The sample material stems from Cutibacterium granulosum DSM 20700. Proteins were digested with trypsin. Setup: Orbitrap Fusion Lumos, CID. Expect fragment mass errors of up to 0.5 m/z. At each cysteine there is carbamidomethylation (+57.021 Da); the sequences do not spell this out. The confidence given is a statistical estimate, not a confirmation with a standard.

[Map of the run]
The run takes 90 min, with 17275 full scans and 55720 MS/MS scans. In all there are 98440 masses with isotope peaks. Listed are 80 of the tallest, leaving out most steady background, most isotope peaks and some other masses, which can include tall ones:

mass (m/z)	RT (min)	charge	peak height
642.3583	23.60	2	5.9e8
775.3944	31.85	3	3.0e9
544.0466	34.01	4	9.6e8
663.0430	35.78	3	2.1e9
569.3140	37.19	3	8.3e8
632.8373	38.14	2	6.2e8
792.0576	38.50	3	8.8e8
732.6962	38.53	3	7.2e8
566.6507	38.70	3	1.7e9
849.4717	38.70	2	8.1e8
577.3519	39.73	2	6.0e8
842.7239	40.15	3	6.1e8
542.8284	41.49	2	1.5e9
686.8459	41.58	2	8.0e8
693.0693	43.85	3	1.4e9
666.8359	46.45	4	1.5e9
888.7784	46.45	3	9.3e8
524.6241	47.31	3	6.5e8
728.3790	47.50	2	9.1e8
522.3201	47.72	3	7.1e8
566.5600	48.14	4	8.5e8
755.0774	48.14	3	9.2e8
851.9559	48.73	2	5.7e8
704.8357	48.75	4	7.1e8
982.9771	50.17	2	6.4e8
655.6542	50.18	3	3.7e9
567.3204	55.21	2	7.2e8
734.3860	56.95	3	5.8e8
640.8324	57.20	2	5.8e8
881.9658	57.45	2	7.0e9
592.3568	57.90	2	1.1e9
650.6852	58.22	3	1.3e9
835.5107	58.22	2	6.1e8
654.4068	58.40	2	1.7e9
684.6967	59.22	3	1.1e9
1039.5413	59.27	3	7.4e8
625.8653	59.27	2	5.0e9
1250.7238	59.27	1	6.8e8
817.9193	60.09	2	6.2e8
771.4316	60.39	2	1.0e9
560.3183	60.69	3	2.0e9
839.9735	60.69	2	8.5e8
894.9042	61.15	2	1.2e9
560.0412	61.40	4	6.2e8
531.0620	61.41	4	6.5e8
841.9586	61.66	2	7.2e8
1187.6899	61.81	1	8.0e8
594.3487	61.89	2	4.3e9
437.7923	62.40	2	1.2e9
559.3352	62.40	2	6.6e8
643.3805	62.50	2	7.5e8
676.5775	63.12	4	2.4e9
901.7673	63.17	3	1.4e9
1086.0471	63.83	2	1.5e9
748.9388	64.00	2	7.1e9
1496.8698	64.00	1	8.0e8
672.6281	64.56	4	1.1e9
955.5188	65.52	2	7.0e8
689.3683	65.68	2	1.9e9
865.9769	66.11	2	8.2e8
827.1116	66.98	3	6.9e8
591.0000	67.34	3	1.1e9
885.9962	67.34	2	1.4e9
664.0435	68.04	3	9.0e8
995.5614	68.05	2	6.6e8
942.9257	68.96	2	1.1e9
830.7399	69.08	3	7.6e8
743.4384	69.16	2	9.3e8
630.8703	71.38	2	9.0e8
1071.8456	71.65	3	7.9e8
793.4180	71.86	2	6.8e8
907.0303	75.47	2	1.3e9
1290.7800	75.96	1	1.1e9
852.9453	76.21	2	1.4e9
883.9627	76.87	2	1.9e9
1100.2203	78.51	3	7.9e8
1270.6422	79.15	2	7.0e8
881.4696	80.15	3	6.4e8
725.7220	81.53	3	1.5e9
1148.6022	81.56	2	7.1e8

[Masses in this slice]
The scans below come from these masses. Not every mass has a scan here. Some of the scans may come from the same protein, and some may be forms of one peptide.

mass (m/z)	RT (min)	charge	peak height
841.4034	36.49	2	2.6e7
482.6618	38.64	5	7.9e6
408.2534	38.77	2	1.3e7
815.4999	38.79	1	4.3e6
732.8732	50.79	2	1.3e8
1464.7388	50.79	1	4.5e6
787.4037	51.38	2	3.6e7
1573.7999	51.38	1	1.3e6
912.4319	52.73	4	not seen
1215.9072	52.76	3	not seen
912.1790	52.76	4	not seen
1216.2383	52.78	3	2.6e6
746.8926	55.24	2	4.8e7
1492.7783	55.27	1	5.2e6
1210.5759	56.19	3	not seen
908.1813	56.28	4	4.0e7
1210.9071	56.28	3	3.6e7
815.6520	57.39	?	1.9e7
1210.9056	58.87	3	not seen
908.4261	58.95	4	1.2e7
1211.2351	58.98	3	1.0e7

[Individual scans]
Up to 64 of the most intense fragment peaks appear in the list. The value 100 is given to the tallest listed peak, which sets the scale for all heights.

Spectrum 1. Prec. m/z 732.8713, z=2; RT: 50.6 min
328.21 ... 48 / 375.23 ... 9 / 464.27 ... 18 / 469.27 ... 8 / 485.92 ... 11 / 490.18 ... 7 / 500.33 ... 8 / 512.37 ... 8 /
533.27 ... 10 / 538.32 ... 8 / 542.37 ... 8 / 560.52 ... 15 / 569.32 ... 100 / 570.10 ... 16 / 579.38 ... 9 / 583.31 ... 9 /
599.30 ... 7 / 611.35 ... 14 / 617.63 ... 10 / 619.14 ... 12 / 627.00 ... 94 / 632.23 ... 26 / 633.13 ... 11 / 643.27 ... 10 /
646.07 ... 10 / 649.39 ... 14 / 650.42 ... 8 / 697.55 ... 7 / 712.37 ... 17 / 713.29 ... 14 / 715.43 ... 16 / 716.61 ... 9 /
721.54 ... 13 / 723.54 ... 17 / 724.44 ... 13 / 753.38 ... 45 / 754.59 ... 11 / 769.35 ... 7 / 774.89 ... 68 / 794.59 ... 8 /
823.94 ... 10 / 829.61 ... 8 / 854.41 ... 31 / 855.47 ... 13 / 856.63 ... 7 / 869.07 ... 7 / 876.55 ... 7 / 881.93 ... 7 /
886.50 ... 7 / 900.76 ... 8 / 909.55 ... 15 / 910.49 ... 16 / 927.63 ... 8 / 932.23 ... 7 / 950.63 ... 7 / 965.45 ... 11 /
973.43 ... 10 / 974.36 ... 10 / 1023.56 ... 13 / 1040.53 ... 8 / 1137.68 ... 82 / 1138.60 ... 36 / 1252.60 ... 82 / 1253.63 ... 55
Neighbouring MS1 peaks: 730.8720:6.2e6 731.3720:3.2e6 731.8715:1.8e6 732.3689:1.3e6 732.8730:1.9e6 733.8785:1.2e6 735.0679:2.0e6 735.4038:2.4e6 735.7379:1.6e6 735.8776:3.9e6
Assigned peaks: 375.23 [y3 +VEK]; 538.32 [y4 +Y]; 753.38 [y7 +GSA]; 854.41 [y8 +T]; 1040.53 [y9 +W]; 1137.68 [y10 +P]; 569.32 [y10++]; 1252.60 [y11 +D]; 627.00 [y11++]; 328.21 [b3 +VID]; 611.35 [b5 +PW]; 712.37 [b6 +T]; 769.35 [b7 +G]; 927.63 [b9 +SA]; 909.55 [b9-H2O]; 583.31 [a5]; 855.47 [y8 isotope]; 1138.60 [y10 isotope]; 1253.63 [y11 isotope]
Candidate sequences:
* VIDPWTGSAYVEK | 0.99

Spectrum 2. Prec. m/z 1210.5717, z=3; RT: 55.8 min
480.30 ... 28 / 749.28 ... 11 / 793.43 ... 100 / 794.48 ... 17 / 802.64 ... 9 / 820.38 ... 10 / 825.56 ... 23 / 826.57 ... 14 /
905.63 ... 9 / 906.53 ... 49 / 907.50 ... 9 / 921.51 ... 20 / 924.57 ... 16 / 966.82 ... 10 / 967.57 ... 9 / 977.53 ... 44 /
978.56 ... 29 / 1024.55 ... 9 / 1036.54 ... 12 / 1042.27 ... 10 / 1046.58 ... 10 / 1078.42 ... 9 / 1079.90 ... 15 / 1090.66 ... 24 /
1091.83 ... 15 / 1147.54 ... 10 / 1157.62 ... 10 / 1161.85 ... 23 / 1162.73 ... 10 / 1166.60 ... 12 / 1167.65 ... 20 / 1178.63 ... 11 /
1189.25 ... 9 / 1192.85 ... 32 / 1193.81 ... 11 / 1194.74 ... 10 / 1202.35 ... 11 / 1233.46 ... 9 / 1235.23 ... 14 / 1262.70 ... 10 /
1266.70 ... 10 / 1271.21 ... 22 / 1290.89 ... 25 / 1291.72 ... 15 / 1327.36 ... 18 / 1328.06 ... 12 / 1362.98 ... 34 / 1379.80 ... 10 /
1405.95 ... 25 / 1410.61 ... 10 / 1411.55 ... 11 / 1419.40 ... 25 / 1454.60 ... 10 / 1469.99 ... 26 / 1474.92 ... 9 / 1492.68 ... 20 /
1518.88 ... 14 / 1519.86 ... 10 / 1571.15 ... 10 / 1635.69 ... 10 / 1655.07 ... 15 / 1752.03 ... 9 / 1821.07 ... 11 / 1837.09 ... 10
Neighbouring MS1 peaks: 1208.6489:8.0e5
Assigned peaks: 480.30 [y4]; 793.43 [y7 +PTD]; 906.53 [y8 +L]; 977.53 [y9 +A]; 1090.66 [y10 +I]; 1518.88 [y14]; 1821.07 [y17 +TNS]; 1079.90 [y20++ +SLH]; 1262.70 [y23++ +HTQ]; 1405.95 [y26++ +TQG]; 1469.99 [y28++ +GA]; 1571.15 [y30++ +AM]; 1635.69 [y31++ +E]; 749.28 [b7]; 820.38 [b8 +A]; 921.51 [b9 +T]; 905.63 [b17++]; 1235.23 [b23++]; 1327.36 [b25++ +AI]; 1362.98 [b26++ +A]; 1419.40 [b27++ +L]; 1454.60 [b14-H2O]; 794.48 [y7 isotope]; 907.50 [y8 isotope]; 978.56 [y9 isotope]; 1091.83 [y10 isotope]; 1519.86 [y14 isotope]
Candidate sequences:
* TCVEAMGATQGHTQSLHTNSLDEAIALPTDFSAR | 0.99

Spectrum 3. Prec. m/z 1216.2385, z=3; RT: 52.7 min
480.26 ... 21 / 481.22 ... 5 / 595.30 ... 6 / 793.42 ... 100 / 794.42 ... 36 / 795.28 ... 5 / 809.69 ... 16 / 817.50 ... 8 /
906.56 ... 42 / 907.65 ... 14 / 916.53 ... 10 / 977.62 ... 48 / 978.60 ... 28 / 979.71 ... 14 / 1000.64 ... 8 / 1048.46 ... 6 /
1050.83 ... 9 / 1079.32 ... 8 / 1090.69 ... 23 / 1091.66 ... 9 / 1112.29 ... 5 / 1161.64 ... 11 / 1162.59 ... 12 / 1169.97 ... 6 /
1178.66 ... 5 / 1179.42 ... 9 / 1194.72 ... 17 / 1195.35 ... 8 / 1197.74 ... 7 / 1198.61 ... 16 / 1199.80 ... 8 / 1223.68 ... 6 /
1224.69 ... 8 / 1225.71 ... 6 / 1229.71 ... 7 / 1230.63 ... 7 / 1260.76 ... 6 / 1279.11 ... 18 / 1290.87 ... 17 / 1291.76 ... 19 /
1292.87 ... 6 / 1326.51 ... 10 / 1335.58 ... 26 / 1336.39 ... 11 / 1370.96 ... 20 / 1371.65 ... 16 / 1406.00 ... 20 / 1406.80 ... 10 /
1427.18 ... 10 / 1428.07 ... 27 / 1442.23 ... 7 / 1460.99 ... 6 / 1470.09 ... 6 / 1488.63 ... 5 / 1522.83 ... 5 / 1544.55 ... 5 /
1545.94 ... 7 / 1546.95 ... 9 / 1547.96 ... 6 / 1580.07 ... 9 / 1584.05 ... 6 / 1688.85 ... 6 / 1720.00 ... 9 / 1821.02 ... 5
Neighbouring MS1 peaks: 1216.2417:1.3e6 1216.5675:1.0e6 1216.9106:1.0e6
Assigned peaks: 480.26 [y4]; 595.30 [y5 +D]; 793.42 [y7 +PT]; 906.56 [y8 +L]; 977.62 [y9 +A]; 1090.69 [y10 +I]; 1161.64 [y11 +A]; 1290.87 [y12 +E]; 1720.00 [y16]; 1821.02 [y17 +T]; 1194.72 [y22++]; 1291.76 [y24++ +GH]; 1179.42 [b22++]; 1279.11 [b24++ +EA]; 1335.58 [b25++ +I]; 1370.96 [b26++ +A]; 1428.07 [b27++ +L]; 1048.46 [b10-NH3]; 1406.00 [y13 or y26++]; 481.22 [y4 isotope]; 794.42 [y7 isotope]; 907.65 [y8 isotope]; 978.60 [y9 isotope]; 1091.66 [y10 isotope]
Candidate sequences:
* TCVEAM(ox)GATQGHTQ(deam)SLHTNSLDEAIALPTDFSAR | 0.40
* TCVEAM(ox)GATQGHTQSLHTN(deam)SLDEAIALPTDFSAR | 0.25
* TCVEAM(ox)GATQGHTQSLHTNSLDEAIALPTDFSAR picked at isotope +1 | 0.10
* none of these | 0.25

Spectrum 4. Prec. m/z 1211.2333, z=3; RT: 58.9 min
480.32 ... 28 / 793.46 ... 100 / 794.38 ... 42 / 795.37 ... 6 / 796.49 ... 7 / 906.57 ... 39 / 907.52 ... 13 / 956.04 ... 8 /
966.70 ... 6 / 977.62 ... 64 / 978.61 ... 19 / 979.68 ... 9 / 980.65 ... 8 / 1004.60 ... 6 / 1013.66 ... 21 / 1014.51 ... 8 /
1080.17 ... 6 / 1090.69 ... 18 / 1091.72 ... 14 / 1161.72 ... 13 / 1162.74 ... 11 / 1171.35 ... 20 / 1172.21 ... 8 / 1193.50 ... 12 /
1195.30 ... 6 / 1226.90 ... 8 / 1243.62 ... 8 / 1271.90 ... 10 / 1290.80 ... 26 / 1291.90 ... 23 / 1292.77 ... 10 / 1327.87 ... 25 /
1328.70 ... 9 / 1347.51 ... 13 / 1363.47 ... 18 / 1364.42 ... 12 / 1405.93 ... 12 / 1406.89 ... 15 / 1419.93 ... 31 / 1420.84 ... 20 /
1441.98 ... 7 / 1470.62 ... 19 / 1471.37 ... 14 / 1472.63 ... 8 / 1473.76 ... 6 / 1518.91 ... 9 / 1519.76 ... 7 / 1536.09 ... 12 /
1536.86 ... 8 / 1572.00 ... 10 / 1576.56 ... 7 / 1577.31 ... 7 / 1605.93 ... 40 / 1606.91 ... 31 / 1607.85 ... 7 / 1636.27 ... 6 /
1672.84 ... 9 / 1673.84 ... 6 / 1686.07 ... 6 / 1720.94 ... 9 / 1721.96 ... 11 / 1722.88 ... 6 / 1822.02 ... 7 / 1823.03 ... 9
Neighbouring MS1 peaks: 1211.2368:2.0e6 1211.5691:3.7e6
Against scan 2, the neutral mass is about 1.98 Da heavier. The peaks in common include that scan's y4, y7, y8, y9, y10, y14 and y20++.
Assigned peaks: 480.32 [y4]; 793.46 [y7 +PTD]; 906.57 [y8 +L]; 977.62 [y9 +A]; 1090.69 [y10 +I]; 1161.72 [y11 +A]; 1290.80 [y12 +E]; 1405.93 [y13 +D]; 1518.91 [y14 +L]; 1605.93 [y15 +S]; 1720.94 [y16 +N(deam)]; 1822.02 [y17 +T]; 1080.17 [y20++ +SLH]; 1195.30 [y22++ +TQ(deam)]; 1406.89 [y26++]; 1470.62 [y28++ +GA]; 1572.00 [y30++ +AM]; 1636.27 [y31++ +E]; 1686.07 [y32++ +V]; 1243.62 [b12]; 1673.84 [b16]; 1271.90 [b24++]; 1419.93 [b27++ +IAL]; 794.38 [y7 isotope]; 907.52 [y8 isotope]; 978.61 [y9 isotope]; 1091.72 [y10 isotope]; 1162.74 [y11 isotope]; 1291.90 [y12 isotope]; 1519.76 [y14 isotope]; 1606.91 [y15 isotope]; 1721.96 [y16 isotope]; 1823.03 [y17 isotope]
Candidate sequences:
* TCVEAMGATQGHTQ(deam)SLHTN(deam)SLDEAIALPTDFSAR | 0.65
* TCVEAMGATQ(deam)GHTQSLHTN(deam)SLDEAIALPTDFSAR | 0.05
* none of these | 0.30
Localization is not certain.

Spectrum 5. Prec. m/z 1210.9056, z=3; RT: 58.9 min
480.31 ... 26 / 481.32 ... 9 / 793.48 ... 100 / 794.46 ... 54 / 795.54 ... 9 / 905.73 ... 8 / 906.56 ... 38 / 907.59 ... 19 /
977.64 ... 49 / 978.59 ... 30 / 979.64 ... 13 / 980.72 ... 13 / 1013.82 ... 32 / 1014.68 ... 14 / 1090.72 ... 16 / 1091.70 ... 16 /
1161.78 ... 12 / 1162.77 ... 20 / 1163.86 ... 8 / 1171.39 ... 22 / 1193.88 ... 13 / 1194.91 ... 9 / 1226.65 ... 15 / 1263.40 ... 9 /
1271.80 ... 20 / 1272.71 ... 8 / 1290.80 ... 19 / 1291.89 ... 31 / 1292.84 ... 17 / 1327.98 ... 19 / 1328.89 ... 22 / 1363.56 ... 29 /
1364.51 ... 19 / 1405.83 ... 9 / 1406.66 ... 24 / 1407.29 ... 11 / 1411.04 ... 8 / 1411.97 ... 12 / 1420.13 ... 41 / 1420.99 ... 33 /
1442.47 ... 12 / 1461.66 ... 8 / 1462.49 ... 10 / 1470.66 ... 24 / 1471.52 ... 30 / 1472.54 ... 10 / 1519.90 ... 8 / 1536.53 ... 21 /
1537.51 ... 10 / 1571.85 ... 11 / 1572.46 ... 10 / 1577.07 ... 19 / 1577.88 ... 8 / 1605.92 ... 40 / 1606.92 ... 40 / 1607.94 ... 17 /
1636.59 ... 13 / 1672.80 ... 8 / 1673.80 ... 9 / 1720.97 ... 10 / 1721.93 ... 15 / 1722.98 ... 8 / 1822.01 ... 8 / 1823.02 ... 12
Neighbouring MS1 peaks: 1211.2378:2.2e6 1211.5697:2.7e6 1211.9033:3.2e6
Against scan 2, this peptide measures about 1.00 Da heavier. The peaks in common include scan 2's b17++, y4, y7, y8, y9 and y10.
Assigned peaks: 480.31 [y4]; 793.48 [y7 +PTD]; 906.56 [y8 +L]; 977.64 [y9 +A]; 1090.72 [y10 +I]; 1161.78 [y11 +A]; 1290.80 [y12 +E]; 1405.83 [y13 +D]; 1605.92 [y15 +SL]; 1720.97 [y16 +N(deam)]; 1822.01 [y17 +T]; 1263.40 [y23++]; 1291.89 [y24++ +G]; 1406.66 [y26++ +TQ]; 1470.66 [y28++ +GA]; 1672.80 [b16]; 905.73 [b17++ +H]; 1013.82 [b19++ +TN(deam)]; 1171.39 [b22++ +SLD]; 1327.98 [b25++ +EAI]; 1363.56 [b26++ +A]; 1420.13 [b27++ +L]; 1226.65 [b23-H2O++ or b12-NH3]; 481.32 [y4 isotope]; 794.46 [y7 isotope]; 907.59 [y8 isotope]; 978.59 [y9 isotope]; 1606.92 [y15 isotope]; 1673.80 [b16 isotope]
Candidate sequences:
* TCVEAMGATQGHTQSLHTN(deam)SLDEAIALPTDFSAR | 0.80
* none of these | 0.20

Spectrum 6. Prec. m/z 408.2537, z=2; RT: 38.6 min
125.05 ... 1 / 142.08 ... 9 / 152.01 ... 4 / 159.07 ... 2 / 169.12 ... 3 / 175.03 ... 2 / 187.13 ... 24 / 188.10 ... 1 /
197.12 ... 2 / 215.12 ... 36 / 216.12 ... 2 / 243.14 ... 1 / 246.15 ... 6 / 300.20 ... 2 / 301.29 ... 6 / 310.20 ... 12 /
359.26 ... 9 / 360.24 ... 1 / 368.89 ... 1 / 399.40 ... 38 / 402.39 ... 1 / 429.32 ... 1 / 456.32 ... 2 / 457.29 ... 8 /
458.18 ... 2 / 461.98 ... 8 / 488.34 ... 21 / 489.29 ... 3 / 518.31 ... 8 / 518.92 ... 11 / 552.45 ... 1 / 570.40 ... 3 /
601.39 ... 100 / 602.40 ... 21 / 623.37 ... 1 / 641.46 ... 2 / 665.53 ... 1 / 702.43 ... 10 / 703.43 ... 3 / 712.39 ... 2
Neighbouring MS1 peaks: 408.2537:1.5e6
Assigned peaks: 175.03 [y1 +R]; 246.15 [y2 +A]; 359.26 [y3 +L]; 488.34 [y4 +E]; 601.39 [y5 +L]; 301.29 [y5++]; 702.43 [y6 +T]; 215.12 [b2 +LT]; 457.29 [b4 +LE]; 570.40 [b5 +L]; 310.20 [b3-H2O]; 187.13 [a2]; 300.20 [a3]; 399.40 [prec-H2O++]; 360.24 [y3 isotope]; 458.18 [b4 isotope]; 489.29 [y4 isotope]; 602.40 [y5 isotope]; 703.43 [y6 isotope]
Candidate sequences:
* LTLELAR | 0.99

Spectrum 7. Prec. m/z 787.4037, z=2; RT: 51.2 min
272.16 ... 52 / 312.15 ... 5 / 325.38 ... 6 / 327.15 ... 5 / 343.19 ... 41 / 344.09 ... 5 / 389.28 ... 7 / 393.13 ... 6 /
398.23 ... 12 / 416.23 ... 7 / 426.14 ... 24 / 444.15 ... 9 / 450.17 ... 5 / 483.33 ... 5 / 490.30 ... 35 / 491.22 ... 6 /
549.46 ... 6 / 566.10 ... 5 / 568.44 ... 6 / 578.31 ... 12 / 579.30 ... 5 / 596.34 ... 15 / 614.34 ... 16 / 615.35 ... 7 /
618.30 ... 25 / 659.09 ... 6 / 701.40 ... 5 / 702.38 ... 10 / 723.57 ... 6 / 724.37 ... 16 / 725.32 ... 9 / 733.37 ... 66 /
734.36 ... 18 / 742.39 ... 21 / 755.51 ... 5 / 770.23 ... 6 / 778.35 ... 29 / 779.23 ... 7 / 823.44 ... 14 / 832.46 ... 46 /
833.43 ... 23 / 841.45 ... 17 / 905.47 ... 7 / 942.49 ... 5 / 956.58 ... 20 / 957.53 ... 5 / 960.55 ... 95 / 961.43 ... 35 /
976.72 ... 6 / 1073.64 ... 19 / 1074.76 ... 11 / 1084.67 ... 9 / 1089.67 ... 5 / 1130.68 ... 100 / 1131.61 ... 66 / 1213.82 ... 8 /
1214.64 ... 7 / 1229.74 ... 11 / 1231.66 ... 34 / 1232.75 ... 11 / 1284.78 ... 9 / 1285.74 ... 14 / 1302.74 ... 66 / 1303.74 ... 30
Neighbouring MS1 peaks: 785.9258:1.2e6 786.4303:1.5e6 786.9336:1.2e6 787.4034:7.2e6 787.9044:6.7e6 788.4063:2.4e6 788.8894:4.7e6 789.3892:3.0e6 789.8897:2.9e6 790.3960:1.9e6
Assigned peaks: 272.16 [y2 +PR]; 343.19 [y3 +A]; 490.30 [y4 +F]; 618.30 [y5 +Q]; 733.37 [y6 +D]; 832.46 [y7 +V]; 960.55 [y8 +Q]; 1073.64 [y9 +L]; 1130.68 [y10 +G]; 1229.74 [y11 +V]; 659.09 [y12++ +S]; 723.57 [y13++ +E]; 444.15 [b5]; 614.34 [b7 +GL]; 742.39 [b8 +Q]; 841.45 [b9 +V]; 956.58 [b10 +D]; 1084.67 [b11 +Q]; 1231.66 [b12 +F]; 1302.74 [b13 +A]; 942.49 [y8-H2O]; 327.15 [b4-H2O]; 426.14 [b5-H2O]; 483.33 [b6-H2O]; 596.34 [b7-H2O]; 724.37 [b8-H2O]; 823.44 [b9-H2O]; 416.23 [a5]; 778.35 [prec-H2O++]; 491.22 [y4 isotope]; 725.32 [b8-H2O isotope]; 734.36 [y6 isotope]; 833.43 [y7 isotope]; 957.53 [b10 isotope]; 961.43 [y8 isotope]; 1074.76 [y9 isotope]; 1131.61 [y10 isotope]; 1232.75 [b12 isotope]; 1303.74 [b13 isotope]
Candidate sequences:
* AGESVGLQVDQFAPR | 0.99

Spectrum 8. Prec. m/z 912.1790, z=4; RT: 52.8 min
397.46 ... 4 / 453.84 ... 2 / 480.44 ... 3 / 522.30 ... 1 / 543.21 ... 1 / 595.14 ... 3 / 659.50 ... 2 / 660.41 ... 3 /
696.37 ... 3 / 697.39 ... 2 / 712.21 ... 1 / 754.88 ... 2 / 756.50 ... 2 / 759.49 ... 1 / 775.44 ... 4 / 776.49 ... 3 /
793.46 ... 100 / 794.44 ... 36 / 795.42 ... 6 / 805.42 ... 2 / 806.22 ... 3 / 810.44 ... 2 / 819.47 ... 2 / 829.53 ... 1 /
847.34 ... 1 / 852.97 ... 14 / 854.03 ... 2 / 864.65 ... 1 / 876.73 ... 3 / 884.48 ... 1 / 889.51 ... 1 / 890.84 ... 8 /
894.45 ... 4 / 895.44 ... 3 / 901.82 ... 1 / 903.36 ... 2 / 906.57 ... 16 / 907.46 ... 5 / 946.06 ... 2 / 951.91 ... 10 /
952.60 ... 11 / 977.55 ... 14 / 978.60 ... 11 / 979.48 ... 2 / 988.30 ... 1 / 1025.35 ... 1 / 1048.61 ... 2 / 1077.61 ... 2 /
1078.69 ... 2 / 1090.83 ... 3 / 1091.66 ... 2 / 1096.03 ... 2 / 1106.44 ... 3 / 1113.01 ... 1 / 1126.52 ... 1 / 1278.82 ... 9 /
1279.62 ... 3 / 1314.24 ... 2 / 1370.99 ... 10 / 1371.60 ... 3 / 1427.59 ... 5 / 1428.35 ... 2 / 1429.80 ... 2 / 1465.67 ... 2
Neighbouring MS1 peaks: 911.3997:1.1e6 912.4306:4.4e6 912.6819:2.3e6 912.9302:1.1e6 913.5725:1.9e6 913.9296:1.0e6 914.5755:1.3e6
Relative to scan 2, the neutral mass is about 15.99 Da heavier. Shared peaks include that scan's y4, y7, y8 and y9. Shifted by that mass, divided by the ion's charge: scan 2's b26++ to 1370.99.
Assigned peaks: 480.44 [y4]; 696.37 [y6 +TD]; 793.46 [y7 +P]; 397.46 [y7++]; 906.57 [y8 +L]; 453.84 [y8++]; 977.55 [y9 +A]; 1278.82 [b24++]; 852.97 [b24+++]; 1370.99 [b26++ +IA]; 951.91 [b27+++ +L]; 775.44 [y7-H2O]; 794.44 [y7 isotope]; 907.46 [y8 isotope]; 978.60 [y9 isotope]
Candidate sequences:
* TCVEAM(ox)GATQGHTQSLHTNSLDEAIALPTDFSAR | 0.90

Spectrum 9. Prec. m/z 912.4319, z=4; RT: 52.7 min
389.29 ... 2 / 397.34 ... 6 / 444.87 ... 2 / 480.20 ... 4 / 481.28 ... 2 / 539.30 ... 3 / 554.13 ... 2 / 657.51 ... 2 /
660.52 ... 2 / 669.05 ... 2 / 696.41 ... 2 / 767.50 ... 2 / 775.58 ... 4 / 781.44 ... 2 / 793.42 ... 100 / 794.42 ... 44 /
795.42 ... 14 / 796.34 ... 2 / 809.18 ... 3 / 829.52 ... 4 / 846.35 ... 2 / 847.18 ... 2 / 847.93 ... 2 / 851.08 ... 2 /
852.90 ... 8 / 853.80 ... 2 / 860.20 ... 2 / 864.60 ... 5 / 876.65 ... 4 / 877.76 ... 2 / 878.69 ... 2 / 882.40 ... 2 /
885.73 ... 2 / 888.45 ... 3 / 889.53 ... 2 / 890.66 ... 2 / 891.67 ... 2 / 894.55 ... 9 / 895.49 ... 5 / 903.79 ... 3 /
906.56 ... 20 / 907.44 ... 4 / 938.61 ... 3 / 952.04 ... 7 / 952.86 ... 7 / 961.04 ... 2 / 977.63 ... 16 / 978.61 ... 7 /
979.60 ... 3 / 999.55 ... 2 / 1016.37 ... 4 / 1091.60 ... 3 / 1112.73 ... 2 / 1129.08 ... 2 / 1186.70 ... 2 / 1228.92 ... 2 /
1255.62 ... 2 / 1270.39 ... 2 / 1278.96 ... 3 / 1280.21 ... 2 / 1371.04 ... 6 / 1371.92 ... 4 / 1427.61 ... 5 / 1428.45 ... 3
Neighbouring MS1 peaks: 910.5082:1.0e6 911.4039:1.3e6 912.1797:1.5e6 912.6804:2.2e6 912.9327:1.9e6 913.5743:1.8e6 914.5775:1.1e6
Assigned peaks: 480.20 [y4]; 793.42 [y7 +PTD]; 397.34 [y7++]; 906.56 [y8 +L]; 977.63 [y9 +A]; 888.45 [y8-H2O]; 481.28 [y4 isotope]; 794.42 [y7 isotope]; 889.53 [y8-H2O isotope]; 907.44 [y8 isotope]; 978.61 [y9 isotope]
Candidate sequences:
* TCVEAM(ox)GATQGHTQSLHTNSLDEAIALPTDFSAR picked at isotope +1 | 0.60
* TCVEAM(ox)GATQGHTQSLHTN(deam)SLDEAIALPTDFSAR | 0.10
* TCVEAM(ox)GATQGHTQ(deam)SLHTNSLDEAIALPTDFSAR | 0.05
* TCVEAM(ox)GATQ(deam)GHTQSLHTNSLDEAIALPTDFSAR | 0.05
Deamidation and a 13C precursor both add about 1 Da.

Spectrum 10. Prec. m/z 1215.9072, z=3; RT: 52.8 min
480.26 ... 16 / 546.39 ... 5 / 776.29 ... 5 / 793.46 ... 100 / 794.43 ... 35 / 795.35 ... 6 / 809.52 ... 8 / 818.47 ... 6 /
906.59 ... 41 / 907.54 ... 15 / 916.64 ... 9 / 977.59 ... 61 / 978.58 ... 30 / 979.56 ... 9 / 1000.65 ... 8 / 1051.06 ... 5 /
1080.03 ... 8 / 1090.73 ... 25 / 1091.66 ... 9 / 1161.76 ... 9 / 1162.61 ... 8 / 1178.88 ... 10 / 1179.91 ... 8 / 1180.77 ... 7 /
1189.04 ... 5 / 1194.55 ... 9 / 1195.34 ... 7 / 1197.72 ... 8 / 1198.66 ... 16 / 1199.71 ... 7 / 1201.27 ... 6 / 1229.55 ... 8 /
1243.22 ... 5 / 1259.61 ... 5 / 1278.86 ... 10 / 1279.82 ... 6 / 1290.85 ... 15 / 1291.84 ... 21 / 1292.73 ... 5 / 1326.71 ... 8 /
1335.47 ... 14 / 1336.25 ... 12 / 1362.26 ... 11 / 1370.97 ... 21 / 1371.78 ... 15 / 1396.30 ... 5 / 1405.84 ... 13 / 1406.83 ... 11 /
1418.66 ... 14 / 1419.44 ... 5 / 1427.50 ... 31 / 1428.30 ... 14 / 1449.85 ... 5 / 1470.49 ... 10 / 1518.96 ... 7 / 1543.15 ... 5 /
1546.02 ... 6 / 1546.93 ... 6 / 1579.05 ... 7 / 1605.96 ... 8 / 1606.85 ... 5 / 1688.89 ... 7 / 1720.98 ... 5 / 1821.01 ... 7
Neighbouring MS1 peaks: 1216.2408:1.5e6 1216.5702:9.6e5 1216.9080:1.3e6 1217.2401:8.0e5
Same neutral mass as scan 8, in a different charge state and at about the same time. The peaks in common include scan 8's b24++, b26++, y4, y7, y8 and y9.
Assigned peaks: 480.26 [y4]; 793.46 [y7 +PTD]; 906.59 [y8 +L]; 977.59 [y9 +A]; 1090.73 [y10 +I]; 1161.76 [y11 +A]; 1290.85 [y12 +E]; 1405.84 [y13 +D]; 1518.96 [y14 +L]; 1605.96 [y15 +S]; 1821.01 [y17 +TN]; 1194.55 [y22++]; 1579.05 [y30++]; 1259.61 [b12]; 1688.89 [b16]; 1178.88 [b22++]; 1243.22 [b23++ +E]; 1278.86 [b24++ +A]; 1335.47 [b25++ +I]; 1370.97 [b26++ +A]; 1427.50 [b27++ +L]; 818.47 [b8-H2O]; 794.43 [y7 isotope]; 907.54 [y8 isotope]; 978.58 [y9 isotope]; 1091.66 [y10 isotope]; 1162.61 [y11 isotope]; 1406.83 [y13 isotope]; 1606.85 [y15 isotope]
Candidate sequences:
* TCVEAM(ox)GATQGHTQSLHTNSLDEAIALPTDFSAR | 0.90

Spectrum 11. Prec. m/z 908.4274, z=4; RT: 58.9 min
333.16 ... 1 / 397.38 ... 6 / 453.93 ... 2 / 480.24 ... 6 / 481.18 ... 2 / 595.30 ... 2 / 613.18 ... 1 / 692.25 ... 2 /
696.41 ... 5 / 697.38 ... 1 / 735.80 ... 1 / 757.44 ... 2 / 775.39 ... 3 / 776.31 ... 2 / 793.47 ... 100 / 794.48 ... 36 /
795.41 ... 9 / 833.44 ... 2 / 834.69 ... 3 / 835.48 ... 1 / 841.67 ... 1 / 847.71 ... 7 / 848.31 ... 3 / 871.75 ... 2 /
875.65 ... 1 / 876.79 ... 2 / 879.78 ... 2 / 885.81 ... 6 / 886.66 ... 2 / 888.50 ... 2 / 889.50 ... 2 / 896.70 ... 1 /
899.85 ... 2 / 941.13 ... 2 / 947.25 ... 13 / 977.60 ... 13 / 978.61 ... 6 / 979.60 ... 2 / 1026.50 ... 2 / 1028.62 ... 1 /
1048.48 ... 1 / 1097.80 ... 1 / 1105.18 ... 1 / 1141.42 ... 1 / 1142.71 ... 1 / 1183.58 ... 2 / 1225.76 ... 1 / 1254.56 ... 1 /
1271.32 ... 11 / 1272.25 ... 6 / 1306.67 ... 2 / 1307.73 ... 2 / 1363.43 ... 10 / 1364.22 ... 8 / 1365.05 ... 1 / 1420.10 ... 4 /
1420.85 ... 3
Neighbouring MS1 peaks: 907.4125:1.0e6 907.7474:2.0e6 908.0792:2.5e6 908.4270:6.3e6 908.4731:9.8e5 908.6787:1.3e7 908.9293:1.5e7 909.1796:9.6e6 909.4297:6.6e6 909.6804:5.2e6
Assigned peaks: 480.24 [y4]; 696.41 [y6 +TD]; 793.47 [y7 +P]; 397.38 [y7++]; 977.60 [y9 +AL]; 1271.32 [b24++]; 885.81 [b25+++ +I]; 1363.43 [b26++ +A]; 1420.10 [b27++ +L]; 775.39 [y7-H2O]; 889.50 [y8-NH3]; 947.25 [b27+++ or b18-H2O++]; 481.18 [y4 isotope]; 697.38 [y6 isotope]; 794.48 [y7 isotope]; 978.61 [y9 isotope]
Candidate sequences:
* TCVEAMGATQGHTQ(deam)SLHTNSLDEAIALPTDFSAR | 0.25
* TCVEAMGATQGHTQSLHTN(deam)SLDEAIALPTDFSAR | 0.25
* TCVEAMGATQ(deam)GHTQSLHTNSLDEAIALPTDFSAR | 0.25
* TCVEAMGATQGHTQSLHTNSLDEAIALPTDFSAR picked at isotope +1 | 0.05
* none of these | 0.20

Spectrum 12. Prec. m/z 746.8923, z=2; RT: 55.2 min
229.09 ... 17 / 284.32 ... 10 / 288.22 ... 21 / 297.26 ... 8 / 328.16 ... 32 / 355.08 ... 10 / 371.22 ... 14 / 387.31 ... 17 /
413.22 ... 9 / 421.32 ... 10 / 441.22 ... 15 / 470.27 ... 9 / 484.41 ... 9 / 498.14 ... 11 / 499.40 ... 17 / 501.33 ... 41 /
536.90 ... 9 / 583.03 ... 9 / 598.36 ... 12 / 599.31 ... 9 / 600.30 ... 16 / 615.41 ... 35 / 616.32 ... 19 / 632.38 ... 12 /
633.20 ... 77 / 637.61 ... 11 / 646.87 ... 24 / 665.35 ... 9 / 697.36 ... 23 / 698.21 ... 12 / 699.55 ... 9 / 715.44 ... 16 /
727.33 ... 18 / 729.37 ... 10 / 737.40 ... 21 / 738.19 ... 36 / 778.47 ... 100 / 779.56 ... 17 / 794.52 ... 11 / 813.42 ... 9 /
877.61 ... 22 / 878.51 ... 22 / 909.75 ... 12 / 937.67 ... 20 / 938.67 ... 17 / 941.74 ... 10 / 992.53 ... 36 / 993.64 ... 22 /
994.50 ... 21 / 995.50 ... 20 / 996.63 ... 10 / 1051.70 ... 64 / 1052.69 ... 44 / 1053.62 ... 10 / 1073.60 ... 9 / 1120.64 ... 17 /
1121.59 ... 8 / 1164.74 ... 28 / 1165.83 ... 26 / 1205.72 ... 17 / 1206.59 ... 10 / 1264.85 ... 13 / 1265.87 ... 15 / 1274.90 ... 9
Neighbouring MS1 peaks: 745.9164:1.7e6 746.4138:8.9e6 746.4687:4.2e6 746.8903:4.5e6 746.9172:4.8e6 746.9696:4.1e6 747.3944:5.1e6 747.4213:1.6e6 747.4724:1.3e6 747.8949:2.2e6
Assigned peaks: 288.22 [y2 +IR]; 387.31 [y3 +V]; 615.41 [y5 +NN]; 778.47 [y6 +Y]; 877.61 [y7 +V]; 992.53 [y8 +D]; 1120.64 [y9 +Q]; 646.87 [y11++ +TA]; 715.44 [b7]; 878.51 [b8 +Y]; 1205.72 [b11 +NNV]; 697.36 [b7-H2O]; 484.41 [y4-NH3 or b5-NH3]; 501.33 [y4 or b5]; 598.36 [b6-H2O or y5-NH3]; 738.19 [prec-H2O++]; 698.21 [b7-H2O isotope]; 779.56 [y6 isotope]; 993.64 [y8 isotope]; 1121.59 [y9 isotope]; 1206.59 [b11 isotope]
Candidate sequences:
* SLTAQDVYNNVIR | 0.99

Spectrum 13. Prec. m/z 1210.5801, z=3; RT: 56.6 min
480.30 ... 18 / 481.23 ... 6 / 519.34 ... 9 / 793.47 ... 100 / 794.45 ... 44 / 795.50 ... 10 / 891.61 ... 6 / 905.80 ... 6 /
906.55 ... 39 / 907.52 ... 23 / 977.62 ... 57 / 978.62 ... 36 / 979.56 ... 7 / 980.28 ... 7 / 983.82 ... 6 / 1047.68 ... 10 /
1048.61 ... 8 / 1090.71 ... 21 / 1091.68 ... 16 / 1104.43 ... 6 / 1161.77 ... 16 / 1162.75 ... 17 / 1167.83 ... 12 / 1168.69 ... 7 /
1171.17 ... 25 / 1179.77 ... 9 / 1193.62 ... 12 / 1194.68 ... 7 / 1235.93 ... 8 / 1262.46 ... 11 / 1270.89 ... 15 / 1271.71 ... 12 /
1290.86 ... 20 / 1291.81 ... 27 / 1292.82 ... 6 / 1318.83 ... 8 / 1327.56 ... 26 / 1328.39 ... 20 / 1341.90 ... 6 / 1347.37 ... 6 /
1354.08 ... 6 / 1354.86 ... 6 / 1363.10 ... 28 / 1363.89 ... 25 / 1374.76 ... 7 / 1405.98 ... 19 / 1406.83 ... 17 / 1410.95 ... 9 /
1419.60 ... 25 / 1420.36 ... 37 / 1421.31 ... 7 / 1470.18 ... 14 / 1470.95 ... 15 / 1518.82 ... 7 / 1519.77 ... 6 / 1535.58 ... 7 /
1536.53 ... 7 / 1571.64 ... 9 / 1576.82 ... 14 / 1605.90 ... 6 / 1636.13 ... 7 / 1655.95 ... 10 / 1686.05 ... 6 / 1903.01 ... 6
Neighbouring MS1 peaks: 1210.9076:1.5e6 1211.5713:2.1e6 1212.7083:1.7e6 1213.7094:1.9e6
The same precursor as scan 2. The peaks in common include that scan's b27++, y4, y7, y8, y9, y10, y26++ and y28++.
Assigned peaks: 480.30 [y4]; 793.47 [y7 +PTD]; 906.55 [y8 +L]; 977.62 [y9 +A]; 1090.71 [y10 +I]; 1161.77 [y11 +A]; 1290.86 [y12 +E]; 1605.90 [y15 +SLD]; 1405.98 [y26++]; 1470.18 [y28++ +GA]; 1535.58 [y29++ +M]; 905.80 [b17++]; 1270.89 [b24++]; 1363.10 [b26++ +IA]; 1419.60 [b27++ +L]; 1047.68 [b20-H2O++ or y30+++]; 1327.56 [b13-NH3 or b25++]; 481.23 [y4 isotope]; 794.45 [y7 isotope]; 907.52 [y8 isotope]; 978.62 [y9 isotope]; 1091.68 [y10 isotope]
Candidate sequences:
* TCVEAMGATQGHTQSLHTNSLDEAIALPTDFSAR | 0.90

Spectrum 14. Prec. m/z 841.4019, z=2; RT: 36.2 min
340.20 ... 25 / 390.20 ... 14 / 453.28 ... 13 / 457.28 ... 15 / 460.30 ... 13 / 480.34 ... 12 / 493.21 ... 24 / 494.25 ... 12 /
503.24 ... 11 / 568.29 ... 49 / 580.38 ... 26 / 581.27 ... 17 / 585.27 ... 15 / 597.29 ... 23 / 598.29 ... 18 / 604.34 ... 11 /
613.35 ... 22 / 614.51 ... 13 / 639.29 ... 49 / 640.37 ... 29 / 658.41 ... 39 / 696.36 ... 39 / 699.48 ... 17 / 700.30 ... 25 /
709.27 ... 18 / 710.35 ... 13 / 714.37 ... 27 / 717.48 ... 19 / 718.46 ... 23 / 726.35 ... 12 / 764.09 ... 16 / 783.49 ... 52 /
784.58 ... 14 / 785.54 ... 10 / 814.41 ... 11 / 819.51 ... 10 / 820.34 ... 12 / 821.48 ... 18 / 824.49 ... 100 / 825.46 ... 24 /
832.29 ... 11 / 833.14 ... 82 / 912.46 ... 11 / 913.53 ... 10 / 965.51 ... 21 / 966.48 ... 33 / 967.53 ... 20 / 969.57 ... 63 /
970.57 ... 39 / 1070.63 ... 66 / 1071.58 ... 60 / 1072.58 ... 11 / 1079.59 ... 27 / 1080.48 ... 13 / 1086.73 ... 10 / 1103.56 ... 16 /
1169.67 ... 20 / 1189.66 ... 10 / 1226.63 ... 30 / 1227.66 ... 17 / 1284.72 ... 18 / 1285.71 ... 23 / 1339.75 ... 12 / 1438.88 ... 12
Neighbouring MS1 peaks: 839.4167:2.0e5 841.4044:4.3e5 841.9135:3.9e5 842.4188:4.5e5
Assigned peaks: 493.21 [y4]; 580.38 [y5 +S]; 709.27 [y6 +E]; 965.51 [y8 +QQ]; 613.35 [y10++ +FI]; 457.28 [b4]; 604.34 [b5 +F]; 717.48 [b6 +I]; 1189.66 [b10]; 820.34 [y7-NH3]; 699.48 [b6-H2O]; 700.30 [b6-NH3]; 832.29 [prec-H2O++]
Candidate sequences:
* NTQLFIQQESGTCR | 0.99

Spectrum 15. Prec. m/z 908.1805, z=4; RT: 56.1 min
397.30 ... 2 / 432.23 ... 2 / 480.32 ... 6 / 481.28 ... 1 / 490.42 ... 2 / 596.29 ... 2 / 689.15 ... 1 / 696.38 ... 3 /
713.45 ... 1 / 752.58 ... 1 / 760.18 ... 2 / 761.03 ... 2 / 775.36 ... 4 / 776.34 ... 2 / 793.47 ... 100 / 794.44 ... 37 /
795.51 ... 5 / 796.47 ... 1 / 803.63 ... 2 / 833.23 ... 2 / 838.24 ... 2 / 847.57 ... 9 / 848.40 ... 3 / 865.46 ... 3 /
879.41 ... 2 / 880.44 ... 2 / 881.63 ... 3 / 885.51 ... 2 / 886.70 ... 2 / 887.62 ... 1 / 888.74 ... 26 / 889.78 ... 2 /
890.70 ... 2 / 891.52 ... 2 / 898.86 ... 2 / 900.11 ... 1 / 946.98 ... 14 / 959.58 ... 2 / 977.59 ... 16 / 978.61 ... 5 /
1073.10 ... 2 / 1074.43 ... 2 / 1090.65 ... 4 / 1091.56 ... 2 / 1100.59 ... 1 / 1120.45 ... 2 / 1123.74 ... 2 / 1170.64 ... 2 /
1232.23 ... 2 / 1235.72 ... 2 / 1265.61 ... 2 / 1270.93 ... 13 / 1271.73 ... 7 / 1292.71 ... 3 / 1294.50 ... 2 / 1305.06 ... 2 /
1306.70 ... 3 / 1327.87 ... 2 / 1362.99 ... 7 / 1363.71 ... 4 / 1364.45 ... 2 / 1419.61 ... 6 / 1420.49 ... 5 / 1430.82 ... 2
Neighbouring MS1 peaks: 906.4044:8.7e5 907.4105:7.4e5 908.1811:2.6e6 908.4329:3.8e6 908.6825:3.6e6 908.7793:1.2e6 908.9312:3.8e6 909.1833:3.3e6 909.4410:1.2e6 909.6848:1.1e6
The same neutral mass as scan 2, in a different charge state and at about the same time. The peaks in common include scan 2's y4, y7, y9 and y10.
Assigned peaks: 480.32 [y4]; 696.38 [y6 +TD]; 793.47 [y7 +P]; 397.30 [y7++]; 977.59 [y9 +AL]; 1090.65 [y10 +I]; 760.18 [y14++]; 803.63 [y15++ +S]; 1170.64 [b22++]; 1270.93 [b24++ +EA]; 847.57 [b24+++]; 946.98 [b18-H2O++]; 481.28 [y4 isotope]; 794.44 [y7 isotope]; 978.61 [y9 isotope]; 1091.56 [y10 isotope]
Candidate sequences:
* TCVEAMGATQGHTQSLHTNSLDEAIALPTDFSAR | 0.90

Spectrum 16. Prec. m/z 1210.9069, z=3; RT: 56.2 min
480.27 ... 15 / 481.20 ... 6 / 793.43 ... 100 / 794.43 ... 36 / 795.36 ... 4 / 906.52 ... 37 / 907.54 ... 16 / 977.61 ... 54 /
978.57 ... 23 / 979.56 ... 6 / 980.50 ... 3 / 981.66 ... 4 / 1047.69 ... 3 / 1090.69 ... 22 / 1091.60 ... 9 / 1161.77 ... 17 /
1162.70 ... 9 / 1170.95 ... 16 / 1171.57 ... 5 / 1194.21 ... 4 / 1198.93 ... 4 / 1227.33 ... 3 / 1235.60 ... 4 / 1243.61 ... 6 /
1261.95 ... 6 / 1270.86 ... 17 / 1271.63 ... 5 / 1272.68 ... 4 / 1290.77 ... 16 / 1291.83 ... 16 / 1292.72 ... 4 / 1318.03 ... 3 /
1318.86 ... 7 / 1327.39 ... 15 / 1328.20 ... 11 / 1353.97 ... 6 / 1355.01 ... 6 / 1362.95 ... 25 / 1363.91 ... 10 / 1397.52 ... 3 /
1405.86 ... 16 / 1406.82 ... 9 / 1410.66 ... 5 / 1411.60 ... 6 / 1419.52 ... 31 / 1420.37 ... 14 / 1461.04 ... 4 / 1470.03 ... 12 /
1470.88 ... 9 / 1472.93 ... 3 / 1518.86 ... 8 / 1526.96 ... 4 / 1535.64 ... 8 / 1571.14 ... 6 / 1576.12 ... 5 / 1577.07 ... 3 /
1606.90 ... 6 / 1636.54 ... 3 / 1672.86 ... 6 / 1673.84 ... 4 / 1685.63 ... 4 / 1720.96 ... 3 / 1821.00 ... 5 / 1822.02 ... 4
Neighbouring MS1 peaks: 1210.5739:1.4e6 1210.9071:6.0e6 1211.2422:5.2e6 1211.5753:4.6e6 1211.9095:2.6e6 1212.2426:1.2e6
Assigned peaks: 480.27 [y4]; 793.43 [y7 +PTD]; 906.52 [y8 +L]; 977.61 [y9 +A]; 1090.69 [y10 +I]; 1161.77 [y11 +A]; 1290.77 [y12 +E]; 1405.86 [y13 +D]; 1518.86 [y14 +L]; 1720.96 [y16 +N(deam)S]; 1470.03 [y28++]; 1685.63 [y32++]; 1243.61 [b12]; 1672.86 [b16]; 1170.95 [b22++]; 1235.60 [b23++ +E]; 1419.52 [b27++]; 1526.96 [y29-H2O++]; 1318.86 [b25-H2O++]; 481.20 [y4 isotope]; 794.43 [y7 isotope]; 907.54 [y8 isotope]; 978.57 [y9 isotope]; 1091.60 [y10 isotope]; 1162.70 [y11 isotope]; 1406.82 [y13 isotope]; 1673.84 [b16 isotope]
Candidate sequences:
* TCVEAMGATQGHTQSLHTN(deam)SLDEAIALPTDFSAR | 0.45
* TCVEAMGATQGHTQ(deam)SLHTNSLDEAIALPTDFSAR | 0.25
* TCVEAMGATQ(deam)GHTQSLHTNSLDEAIALPTDFSAR | 0.10
* none of these | 0.20
Localization is not certain.

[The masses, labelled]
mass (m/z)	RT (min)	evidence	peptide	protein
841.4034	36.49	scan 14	NTQLFIQQESGTCR	methylmalonyl-CoA mutase (U1GFN7)
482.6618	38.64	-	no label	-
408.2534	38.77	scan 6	LTLELAR	methylmalonyl-CoA mutase (U1GFN7)
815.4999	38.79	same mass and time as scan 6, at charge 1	LTLELAR	methylmalonyl-CoA mutase (U1GFN7)
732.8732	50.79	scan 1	VIDPWTGSAYVEK	methylmalonyl-CoA mutase (U1GFN7)
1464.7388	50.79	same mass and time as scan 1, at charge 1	VIDPWTGSAYVEK	methylmalonyl-CoA mutase (U1GFN7)
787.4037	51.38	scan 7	AGESVGLQVDQFAPR	methylmalonyl-CoA mutase (U1GFN7)
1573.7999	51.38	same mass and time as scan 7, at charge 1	AGESVGLQVDQFAPR	methylmalonyl-CoA mutase (U1GFN7)
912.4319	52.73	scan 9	TCVEAM(ox)GATQGHTQSLHTNSLDEAIALPTDFSAR picked at isotope +1 (uncertain)	methylmalonyl-CoA mutase (U1GFN7)
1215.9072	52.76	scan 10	TCVEAM(ox)GATQGHTQSLHTNSLDEAIALPTDFSAR	methylmalonyl-CoA mutase (U1GFN7)
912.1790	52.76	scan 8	TCVEAM(ox)GATQGHTQSLHTNSLDEAIALPTDFSAR	methylmalonyl-CoA mutase (U1GFN7)
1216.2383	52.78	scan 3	TCVEAM(ox)GATQGHTQ(deam)SLHTNSLDEAIALPTDFSAR (only a guess)	methylmalonyl-CoA mutase (U1GFN7), if the peptide is right
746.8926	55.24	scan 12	SLTAQDVYNNVIR	methylmalonyl-CoA mutase (U1GFN7)
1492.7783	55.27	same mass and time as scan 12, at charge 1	SLTAQDVYNNVIR	methylmalonyl-CoA mutase (U1GFN7)
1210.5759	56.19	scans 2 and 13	TCVEAMGATQGHTQSLHTNSLDEAIALPTDFSAR	methylmalonyl-CoA mutase (U1GFN7)
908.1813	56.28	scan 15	TCVEAMGATQGHTQSLHTNSLDEAIALPTDFSAR	methylmalonyl-CoA mutase (U1GFN7)
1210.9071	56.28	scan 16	TCVEAMGATQGHTQSLHTN(deam)SLDEAIALPTDFSAR (only a guess)	methylmalonyl-CoA mutase (U1GFN7), if the peptide is right
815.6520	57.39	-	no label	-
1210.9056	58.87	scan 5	TCVEAMGATQGHTQSLHTN(deam)SLDEAIALPTDFSAR (uncertain)	methylmalonyl-CoA mutase (U1GFN7), if the peptide is right
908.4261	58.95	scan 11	TCVEAMGATQGHTQ(deam)SLHTNSLDEAIALPTDFSAR (only a guess)	methylmalonyl-CoA mutase (U1GFN7), if the peptide is right
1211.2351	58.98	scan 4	TCVEAMGATQGHTQ(deam)SLHTN(deam)SLDEAIALPTDFSAR (uncertain)	methylmalonyl-CoA mutase (U1GFN7), if the peptide is right

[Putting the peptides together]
- Scans 1, 2, 6, 7, 8, 9, 10, 12, 13, 14 and 15: 6 peptides of methylmalonyl-CoA mutase (H641_07687, U1GFN7). These scans cover residues 269-283, 335-381 and 385-418 of its 729 residues. Scans 3, 4, 5, 11 and 16 may belong here too.